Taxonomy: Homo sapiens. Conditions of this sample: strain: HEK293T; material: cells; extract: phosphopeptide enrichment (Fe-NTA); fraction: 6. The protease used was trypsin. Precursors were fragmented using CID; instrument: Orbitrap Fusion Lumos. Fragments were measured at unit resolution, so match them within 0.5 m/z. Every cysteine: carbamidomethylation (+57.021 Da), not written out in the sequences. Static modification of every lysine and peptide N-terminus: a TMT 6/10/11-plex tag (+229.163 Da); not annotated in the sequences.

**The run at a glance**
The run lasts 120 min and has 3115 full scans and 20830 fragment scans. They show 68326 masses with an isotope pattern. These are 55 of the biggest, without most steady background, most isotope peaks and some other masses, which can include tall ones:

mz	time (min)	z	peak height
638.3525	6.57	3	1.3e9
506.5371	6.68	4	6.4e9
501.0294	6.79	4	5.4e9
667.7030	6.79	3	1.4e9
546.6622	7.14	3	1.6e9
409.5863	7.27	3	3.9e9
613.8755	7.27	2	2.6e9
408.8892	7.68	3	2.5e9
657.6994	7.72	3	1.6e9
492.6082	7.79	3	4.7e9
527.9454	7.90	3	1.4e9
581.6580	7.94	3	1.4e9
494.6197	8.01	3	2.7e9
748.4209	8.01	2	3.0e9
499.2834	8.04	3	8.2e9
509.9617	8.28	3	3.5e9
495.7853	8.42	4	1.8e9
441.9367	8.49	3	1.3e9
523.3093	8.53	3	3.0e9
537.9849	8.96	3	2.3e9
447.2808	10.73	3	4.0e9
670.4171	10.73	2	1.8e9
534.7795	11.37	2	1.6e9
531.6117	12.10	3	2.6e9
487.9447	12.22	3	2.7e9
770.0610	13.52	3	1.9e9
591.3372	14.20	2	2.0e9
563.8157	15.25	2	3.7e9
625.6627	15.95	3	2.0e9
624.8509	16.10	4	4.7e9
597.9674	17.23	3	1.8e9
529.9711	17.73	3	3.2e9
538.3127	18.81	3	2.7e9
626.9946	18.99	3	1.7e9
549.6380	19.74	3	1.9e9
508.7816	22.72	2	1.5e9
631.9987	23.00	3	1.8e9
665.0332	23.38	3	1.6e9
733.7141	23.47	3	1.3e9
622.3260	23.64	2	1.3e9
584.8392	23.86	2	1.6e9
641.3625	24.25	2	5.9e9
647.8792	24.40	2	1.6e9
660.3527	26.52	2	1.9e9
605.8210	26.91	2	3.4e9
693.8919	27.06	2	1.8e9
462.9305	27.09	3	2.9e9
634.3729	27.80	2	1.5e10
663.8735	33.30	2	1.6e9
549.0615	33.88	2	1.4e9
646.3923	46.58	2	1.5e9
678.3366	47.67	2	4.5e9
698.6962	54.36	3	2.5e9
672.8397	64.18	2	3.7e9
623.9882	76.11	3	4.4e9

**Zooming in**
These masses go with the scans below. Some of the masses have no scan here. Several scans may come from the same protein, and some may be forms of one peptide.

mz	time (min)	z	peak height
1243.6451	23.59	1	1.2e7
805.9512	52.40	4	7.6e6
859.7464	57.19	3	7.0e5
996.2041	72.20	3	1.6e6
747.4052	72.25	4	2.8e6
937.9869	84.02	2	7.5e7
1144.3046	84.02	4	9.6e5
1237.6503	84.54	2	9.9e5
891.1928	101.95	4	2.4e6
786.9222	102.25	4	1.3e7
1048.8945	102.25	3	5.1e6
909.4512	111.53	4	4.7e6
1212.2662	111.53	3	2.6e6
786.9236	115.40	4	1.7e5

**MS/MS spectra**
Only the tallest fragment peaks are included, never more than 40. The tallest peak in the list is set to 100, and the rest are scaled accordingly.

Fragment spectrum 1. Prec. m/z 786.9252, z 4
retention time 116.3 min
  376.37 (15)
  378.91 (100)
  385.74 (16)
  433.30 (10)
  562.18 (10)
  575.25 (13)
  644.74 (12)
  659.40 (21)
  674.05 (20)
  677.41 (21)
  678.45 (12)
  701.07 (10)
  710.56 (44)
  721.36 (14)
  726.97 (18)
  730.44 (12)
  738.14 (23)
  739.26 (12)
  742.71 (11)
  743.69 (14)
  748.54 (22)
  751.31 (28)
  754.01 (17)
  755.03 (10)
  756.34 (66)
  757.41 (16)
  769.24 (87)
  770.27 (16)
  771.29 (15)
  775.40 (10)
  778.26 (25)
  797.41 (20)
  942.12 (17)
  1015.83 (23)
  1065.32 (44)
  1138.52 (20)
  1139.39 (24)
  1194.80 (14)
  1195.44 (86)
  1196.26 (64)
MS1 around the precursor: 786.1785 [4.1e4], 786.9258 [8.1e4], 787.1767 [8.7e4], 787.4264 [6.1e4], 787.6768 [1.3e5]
Proposed peptide: GEILLEEEKS(ph)TDFVFIPPEGK 0.65; else GEILLEEEKST(ph)DFVFIPPEGK 0.30
The doubt is over which residue is modified.
Peak annotations for the leading candidate:
  376.37 y1
  378.91 y5^2+
  433.30 y2
  562.18 y3
  659.40 y4
  756.34 y5
  757.41 y5 isotope
  942.12 b12^2+
  1065.32 b14^2+
  1138.52 b15^2+
  1194.80 b17-98^2+
  1195.44 b16^2+ or y16^2+

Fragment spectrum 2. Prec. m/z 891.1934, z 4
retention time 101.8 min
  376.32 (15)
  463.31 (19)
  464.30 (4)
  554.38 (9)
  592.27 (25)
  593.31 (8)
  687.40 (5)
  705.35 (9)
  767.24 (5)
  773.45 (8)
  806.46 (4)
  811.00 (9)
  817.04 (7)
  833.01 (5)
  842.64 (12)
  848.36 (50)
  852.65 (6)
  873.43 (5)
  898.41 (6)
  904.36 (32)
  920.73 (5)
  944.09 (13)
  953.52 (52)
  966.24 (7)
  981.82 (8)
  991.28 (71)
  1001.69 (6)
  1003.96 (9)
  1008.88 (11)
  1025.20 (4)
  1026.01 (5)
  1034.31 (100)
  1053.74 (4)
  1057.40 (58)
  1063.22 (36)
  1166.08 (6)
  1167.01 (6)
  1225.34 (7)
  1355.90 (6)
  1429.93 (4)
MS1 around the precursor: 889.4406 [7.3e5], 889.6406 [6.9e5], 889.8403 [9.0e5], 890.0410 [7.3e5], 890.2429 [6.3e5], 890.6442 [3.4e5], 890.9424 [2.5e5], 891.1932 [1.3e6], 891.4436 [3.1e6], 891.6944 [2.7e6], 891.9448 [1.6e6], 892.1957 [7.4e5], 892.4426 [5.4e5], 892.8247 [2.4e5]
Proposed peptide: IRS(ph)EDEEDLGNARPSAPSTLFDFLESK 0.30; else IRSEDEEDLGNARPS(ph)APSTLFDFLESK 0.25; else IRSEDEEDLGNARPSAPS(ph)TLFDFLESK 0.20; else IRSEDEEDLGNARPSAPST(ph)LFDFLESK 0.15
The doubt is over which residue is modified.
Peak annotations for the leading candidate:
  376.32 y1
  463.31 y2
  464.30 y2 isotope
  592.27 y3
  593.31 y3 isotope
  687.40 y4-18
  705.35 y4
  811.00 b12-18^2+ or b20-18^3+
  852.65 y5
  904.36 b22^3+
  920.73 b23-98^3+
  953.52 b23^3+ or y15-18^2+
  966.24 y24^3+
  991.28 b24^3+
  1025.20 b17-98^2+
  1034.31 b25^3+
  1063.22 b26^3+

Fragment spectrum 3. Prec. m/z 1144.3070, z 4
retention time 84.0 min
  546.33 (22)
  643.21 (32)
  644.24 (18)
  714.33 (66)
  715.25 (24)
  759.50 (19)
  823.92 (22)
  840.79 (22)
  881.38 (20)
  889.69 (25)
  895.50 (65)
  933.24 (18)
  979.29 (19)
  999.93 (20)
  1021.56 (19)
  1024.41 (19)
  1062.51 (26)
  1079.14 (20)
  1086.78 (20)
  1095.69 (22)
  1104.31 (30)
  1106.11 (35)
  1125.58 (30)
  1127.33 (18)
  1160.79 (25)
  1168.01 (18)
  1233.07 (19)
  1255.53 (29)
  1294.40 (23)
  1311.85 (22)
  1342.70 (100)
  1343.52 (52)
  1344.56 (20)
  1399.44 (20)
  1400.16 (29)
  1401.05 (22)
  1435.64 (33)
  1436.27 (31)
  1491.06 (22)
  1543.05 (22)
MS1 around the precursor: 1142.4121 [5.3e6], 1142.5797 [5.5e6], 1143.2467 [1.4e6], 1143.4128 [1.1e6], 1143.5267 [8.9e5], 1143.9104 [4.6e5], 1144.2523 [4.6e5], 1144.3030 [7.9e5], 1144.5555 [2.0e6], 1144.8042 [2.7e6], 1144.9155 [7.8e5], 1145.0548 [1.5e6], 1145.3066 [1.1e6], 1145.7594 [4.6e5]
Proposed peptide: ADVQAPVS(ph)PSETSQANPYSEGQFLDEHHSVNFHLGLK 0.60; else ADVQAPVSPSETS(ph)QANPYSEGQFLDEHHSVNFHLGLK 0.10; else ADVQAPVSPS(ph)ETSQANPYSEGQFLDEHHSVNFHLGLK 0.10; else ADVQAPVSPSETSQANPYS(ph)EGQFLDEHHSVNFHLGLK 0.05
The doubt is over which residue is modified.
Peak annotations for the leading candidate:
  546.33 y3
  643.21 b4
  644.24 b4 isotope
  714.33 b5
  715.25 b5 isotope
  759.50 y11^2+
  823.92 y12^2+
  881.38 y13^2+
  895.50 y21^3+
  933.24 y22^3+
  1062.51 y26^3+
  1104.31 y17^2+
  1255.53 y31^3+
  1399.44 y22^2+

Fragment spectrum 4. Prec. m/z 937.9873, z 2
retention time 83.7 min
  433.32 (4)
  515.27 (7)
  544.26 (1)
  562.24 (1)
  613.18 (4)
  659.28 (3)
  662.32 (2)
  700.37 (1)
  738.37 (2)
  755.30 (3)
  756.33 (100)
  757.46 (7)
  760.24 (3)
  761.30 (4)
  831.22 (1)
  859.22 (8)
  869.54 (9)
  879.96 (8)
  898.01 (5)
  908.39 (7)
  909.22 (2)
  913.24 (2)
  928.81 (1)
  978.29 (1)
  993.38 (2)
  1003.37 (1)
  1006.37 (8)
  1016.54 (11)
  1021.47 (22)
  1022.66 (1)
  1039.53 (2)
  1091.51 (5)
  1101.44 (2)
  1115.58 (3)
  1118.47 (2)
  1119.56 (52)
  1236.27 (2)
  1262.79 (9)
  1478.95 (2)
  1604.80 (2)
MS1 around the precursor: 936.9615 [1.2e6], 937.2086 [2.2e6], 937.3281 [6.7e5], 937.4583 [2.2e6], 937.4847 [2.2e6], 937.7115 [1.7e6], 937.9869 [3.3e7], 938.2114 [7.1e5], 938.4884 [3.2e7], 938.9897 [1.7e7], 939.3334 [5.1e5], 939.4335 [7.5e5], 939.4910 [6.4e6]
Proposed peptide: S(ph)TDFVFIPPEGK 0.80; else ST(ph)DFVFIPPEGK 0.20
The doubt is over which residue is modified.
Peak annotations for the leading candidate:
  433.32 y2
  515.27 b3-98
  562.24 y3
  613.18 b3
  659.28 y4
  662.32 b4-98
  756.33 y5
  757.46 y5 isotope
  760.24 b4
  761.30 b5-98
  859.22 b5
  869.54 y6
  908.39 b6-98
  909.22 b6-98 isotope
  1006.37 b6
  1016.54 y7
  1021.47 b7-98
  1022.66 b7-98 isotope
  1091.51 a7
  1101.44 b7-18
  1115.58 y8
  1118.47 b8-98
  1119.56 b7
  1262.79 y9

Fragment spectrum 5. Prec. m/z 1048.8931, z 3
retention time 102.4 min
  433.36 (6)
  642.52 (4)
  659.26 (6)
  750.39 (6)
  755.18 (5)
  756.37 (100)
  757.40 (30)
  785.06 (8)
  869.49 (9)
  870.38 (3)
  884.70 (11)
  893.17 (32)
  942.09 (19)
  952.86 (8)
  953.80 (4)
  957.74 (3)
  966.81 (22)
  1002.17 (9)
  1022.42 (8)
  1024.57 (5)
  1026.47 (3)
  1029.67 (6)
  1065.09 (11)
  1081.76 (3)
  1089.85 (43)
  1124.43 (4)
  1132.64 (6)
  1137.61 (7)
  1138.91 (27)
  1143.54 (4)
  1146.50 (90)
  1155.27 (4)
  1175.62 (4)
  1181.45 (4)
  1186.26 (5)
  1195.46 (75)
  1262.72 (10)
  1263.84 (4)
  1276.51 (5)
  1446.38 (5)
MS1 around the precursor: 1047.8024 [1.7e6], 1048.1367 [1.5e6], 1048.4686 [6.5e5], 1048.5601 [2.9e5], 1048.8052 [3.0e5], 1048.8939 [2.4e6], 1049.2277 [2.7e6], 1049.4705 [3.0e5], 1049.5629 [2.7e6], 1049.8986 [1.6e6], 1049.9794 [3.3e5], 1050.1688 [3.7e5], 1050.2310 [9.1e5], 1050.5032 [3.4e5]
Proposed peptide: GEILLEEEKS(ph)TDFVFIPPEGK 0.75; else GEILLEEEKST(ph)DFVFIPPEGK 0.20
The doubt is over which residue is modified.
Peak annotations for the leading candidate:
  433.36 y2
  642.52 b4
  659.26 y4
  750.39 b9^2+
  756.37 y5
  757.40 y5 isotope
  785.06 b10-98^2+
  869.49 y6
  870.38 y6 isotope
  884.70 b11^2+ or b6
  893.17 b12-98^2+
  942.09 b12^2+
  966.81 b13-98^2+
  1002.17 y13^2+
  1065.09 b14^2+
  1089.85 b15-98^2+
  1124.43 b8-18
  1138.91 b15^2+
  1146.50 b16-98^2+ or y16-98^2+
  1186.26 b16-18^2+
  1195.46 y16^2+ or b16^2+
  1262.72 y9
  1263.84 y9 isotope

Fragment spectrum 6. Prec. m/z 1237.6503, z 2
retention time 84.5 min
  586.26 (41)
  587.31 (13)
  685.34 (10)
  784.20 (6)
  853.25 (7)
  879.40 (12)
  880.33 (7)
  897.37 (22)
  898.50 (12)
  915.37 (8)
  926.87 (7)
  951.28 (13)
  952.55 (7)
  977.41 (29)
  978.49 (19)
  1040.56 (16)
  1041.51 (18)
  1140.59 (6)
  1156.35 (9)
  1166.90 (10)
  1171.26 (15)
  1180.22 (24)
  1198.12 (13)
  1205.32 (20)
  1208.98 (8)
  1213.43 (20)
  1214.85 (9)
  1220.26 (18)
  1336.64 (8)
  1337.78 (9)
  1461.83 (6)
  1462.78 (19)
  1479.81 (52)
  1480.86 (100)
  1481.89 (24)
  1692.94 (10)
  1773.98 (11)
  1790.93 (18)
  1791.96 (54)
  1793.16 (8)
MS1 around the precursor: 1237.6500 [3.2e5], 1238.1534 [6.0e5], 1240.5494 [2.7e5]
Proposed peptide: ESAS(ph)PTIPNLDLLEAHTK 0.80
Peak annotations:
  586.26 b4-98
  587.31 b4-98 isotope
  685.34 y4
  784.20 b6-98
  897.37 b7-98
  898.50 b7-98 isotope
  977.41 b7-18
  978.49 b7-18 isotope
  1040.56 y7
  1336.64 b11-98
  1461.83 y11-18
  1462.78 y11-17
  1479.81 y11
  1773.98 y14-17
  1790.93 y14

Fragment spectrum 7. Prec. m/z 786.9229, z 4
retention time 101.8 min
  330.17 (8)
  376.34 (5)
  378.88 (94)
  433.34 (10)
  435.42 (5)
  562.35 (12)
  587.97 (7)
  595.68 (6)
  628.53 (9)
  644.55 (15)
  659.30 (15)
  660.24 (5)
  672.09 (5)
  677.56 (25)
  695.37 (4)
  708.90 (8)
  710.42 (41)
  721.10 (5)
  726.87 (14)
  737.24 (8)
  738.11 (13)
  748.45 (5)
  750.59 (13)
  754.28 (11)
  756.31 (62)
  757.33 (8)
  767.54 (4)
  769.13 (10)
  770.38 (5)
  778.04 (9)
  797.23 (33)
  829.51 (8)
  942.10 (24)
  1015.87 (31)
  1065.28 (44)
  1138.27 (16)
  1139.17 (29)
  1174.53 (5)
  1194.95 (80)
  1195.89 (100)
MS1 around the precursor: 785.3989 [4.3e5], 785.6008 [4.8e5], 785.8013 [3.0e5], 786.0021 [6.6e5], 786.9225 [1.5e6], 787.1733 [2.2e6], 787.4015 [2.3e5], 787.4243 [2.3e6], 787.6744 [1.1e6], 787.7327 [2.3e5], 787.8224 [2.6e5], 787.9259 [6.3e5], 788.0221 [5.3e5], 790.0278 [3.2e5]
Proposed peptide: GEILLEEEKS(ph)TDFVFIPPEGK 0.60; else GEILLEEEKST(ph)DFVFIPPEGK 0.40
The doubt is over which residue is modified.
Peak annotations for the leading candidate:
  330.17 y4^2+
  376.34 y1
  378.88 y5^2+
  433.34 y2
  435.42 y6^2+
  562.35 y3
  659.30 y4
  660.24 y4 isotope
  750.59 b9^2+
  756.31 y5
  757.33 y5 isotope
  942.10 b12^2+
  1015.87 b13^2+ or b14-98^2+
  1065.28 b14^2+
  1194.95 b16^2+ or b17-98^2+
  1195.89 y16^2+

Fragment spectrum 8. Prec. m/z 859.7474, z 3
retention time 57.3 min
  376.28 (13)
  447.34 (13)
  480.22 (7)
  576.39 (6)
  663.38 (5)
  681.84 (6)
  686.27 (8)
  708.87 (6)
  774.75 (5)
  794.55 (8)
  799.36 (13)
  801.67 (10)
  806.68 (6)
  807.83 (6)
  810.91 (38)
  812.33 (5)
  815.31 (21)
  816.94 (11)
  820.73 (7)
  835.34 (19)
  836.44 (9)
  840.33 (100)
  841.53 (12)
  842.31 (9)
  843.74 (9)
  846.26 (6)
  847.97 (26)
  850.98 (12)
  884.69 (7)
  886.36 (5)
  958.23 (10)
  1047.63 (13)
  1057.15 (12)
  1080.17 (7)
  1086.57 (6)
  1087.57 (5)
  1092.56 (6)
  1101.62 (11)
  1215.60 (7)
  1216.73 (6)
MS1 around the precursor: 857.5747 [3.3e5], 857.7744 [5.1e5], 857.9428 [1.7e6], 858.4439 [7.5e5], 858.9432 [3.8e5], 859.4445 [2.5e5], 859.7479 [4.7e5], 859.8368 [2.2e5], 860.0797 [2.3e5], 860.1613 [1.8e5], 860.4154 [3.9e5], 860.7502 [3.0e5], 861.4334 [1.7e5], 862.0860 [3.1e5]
Proposed peptide: ASQGLLSSIENSESDS(ph)SEAK 0.60; else ASQGLLSSIENSES(ph)DSSEAK 0.20; else ASQGLLSSIENSESDSS(ph)EAK 0.05
The doubt is over which residue is modified.
Peak annotations for the leading candidate:
  376.28 y1
  447.34 y2
  576.39 y3
  663.38 y4
  681.84 y10^2+
  686.27 b5
  708.87 b12^2+
  799.36 b6
  807.83 b14-18^2+
  812.33 y5-18
  816.94 b14^2+
  846.26 y13^2+
  886.36 b7
  958.23 b16^2+
  1057.15 b18-18^2+
  1086.57 b9
  1092.56 b19-18^2+
  1101.62 b19^2+
  1215.60 b10
  1216.73 b10 isotope

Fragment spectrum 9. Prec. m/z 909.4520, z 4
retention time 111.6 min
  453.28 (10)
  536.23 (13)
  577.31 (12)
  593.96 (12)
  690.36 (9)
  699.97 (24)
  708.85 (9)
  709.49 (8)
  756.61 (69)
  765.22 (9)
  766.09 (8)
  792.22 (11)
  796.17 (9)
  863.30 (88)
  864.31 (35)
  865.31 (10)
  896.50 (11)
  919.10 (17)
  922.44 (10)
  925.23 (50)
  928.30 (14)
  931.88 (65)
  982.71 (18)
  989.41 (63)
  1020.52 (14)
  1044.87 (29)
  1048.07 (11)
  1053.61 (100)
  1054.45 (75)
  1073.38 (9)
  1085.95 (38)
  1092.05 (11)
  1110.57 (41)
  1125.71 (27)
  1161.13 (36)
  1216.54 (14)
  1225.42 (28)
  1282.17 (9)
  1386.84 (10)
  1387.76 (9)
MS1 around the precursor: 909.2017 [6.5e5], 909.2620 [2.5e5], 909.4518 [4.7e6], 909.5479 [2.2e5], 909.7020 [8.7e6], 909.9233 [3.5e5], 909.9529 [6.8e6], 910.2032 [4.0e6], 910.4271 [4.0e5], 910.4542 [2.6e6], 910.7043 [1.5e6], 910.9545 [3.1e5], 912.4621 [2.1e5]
Proposed peptide: GQS(ph)PLAPLLETLEDPSASHGGQTDAYLTLTSR 0.90
Peak annotations:
  577.31 y5
  593.96 b9^2+
  690.36 y6
  792.22 b5
  863.30 b6
  864.31 b6 isotope
  922.44 y18-18^2+
  925.23 y26^3+
  931.88 y18^2+
  989.41 y19^2+
  1053.61 y20^2+
  1073.38 b8
  1225.42 y23^2+
  1386.84 y26^2+

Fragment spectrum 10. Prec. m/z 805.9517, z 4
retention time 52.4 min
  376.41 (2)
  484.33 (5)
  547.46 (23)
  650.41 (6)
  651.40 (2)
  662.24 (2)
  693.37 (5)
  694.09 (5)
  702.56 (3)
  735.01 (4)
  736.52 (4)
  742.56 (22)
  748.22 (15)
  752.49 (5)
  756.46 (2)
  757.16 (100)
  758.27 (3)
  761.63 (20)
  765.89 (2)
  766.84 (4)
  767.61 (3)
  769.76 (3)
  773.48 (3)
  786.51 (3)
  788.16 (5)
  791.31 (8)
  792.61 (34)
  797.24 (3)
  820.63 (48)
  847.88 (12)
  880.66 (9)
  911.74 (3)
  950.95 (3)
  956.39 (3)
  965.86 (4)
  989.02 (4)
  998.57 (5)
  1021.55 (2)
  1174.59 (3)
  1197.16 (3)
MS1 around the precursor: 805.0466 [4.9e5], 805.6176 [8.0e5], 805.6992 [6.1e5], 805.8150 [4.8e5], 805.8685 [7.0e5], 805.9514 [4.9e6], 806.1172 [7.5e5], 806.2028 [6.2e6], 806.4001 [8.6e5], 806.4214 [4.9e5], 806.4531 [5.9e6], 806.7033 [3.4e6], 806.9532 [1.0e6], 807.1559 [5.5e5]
Proposed peptide: QEEKPKPDPVLKS(ph)PS(ph)PVLR 0.95
Peak annotations:
  484.33 y4
  650.41 y6-98
  693.37 y9^2+
  742.56 y11-98^2+
  748.22 y6
  792.61 b13-98^3+
  820.63 b8^2+
  880.66 b15-98^3+
  1174.59 y8-98

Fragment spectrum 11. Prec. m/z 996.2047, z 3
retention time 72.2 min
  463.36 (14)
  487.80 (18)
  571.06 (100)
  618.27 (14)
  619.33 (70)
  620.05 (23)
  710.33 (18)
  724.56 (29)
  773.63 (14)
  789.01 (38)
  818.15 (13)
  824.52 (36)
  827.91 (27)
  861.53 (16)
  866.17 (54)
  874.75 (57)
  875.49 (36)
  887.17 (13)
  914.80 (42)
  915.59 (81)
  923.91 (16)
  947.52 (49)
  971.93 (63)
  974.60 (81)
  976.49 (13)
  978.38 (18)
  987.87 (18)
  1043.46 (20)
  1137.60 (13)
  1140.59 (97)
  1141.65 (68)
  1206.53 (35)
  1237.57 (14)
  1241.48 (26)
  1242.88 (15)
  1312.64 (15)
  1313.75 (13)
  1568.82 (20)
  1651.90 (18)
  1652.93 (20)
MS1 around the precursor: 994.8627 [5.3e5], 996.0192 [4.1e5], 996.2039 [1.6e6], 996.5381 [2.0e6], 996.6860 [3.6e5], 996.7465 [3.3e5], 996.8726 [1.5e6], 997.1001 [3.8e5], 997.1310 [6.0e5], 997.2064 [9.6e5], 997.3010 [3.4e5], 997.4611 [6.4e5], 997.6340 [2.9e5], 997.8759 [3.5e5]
Proposed peptide: EKEEPPS(ph)PIEATPPQSLLEK 0.98
Peak annotations:
  487.80 b4^2+
  571.06 y8^2+
  618.27 y3
  619.33 b7-98^2+
  724.56 b9-98^2+
  773.63 b9^2+
  789.01 b10-98^2+
  824.52 b11-98^2+
  874.75 b12-98^2+
  914.80 b12-18^2+
  923.91 b12^2+ or b13-98^2+
  971.93 b14-98^2+
  974.60 b4
  1043.46 y7
  1140.59 y8
  1141.65 y8 isotope
  1237.57 b7-98
  1241.48 y9 or b18^2+
  1312.64 y10
  1313.75 y10 isotope
  1651.90 y13
  1652.93 y13 isotope

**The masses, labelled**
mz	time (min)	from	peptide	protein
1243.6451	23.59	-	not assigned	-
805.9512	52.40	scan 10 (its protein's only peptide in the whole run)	QEEKPKPDPVLKS(ph)PS(ph)PVLR	EIF4G3 (rests on one peptide)
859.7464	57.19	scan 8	ASQGLLSSIENSESDS(ph)SEAK (site uncertain)	RIF1
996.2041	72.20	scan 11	EKEEPPS(ph)PIEATPPQSLLEK	PHF2
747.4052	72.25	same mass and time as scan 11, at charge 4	EKEEPPS(ph)PIEATPPQSLLEK	PHF2
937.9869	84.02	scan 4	S(ph)TDFVFIPPEGK (site uncertain)	RIF1
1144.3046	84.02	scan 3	ADVQAPVS(ph)PSETSQANPYSEGQFLDEHHSVNFHLGLK (site uncertain)	RIF1
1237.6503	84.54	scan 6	ESAS(ph)PTIPNLDLLEAHTK (uncertain)	PHF2, if the peptide is right
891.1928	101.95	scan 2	IRS(ph)EDEEDLGNARPSAPSTLFDFLESK (site uncertain)	TDRD3
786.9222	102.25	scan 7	GEILLEEEKS(ph)TDFVFIPPEGK (site uncertain)	RIF1
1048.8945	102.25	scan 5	GEILLEEEKS(ph)TDFVFIPPEGK (site uncertain)	RIF1
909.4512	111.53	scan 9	GQS(ph)PLAPLLETLEDPSASHGGQTDAYLTLTSR	RIF1
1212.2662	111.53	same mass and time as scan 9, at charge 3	GQS(ph)PLAPLLETLEDPSASHGGQTDAYLTLTSR	RIF1
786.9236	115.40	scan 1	GEILLEEEKS(ph)TDFVFIPPEGK (site uncertain)	RIF1

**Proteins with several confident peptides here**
- Scans 1, 3, 4, 5, 7, 8 and 9: 5 peptides of Telomere-associated protein RIF1 (RIF1, Q5UIP0). These scans cover residues 5-36, 1037-1057, 1541-1560 and 1765-1801 of its 2472 residues.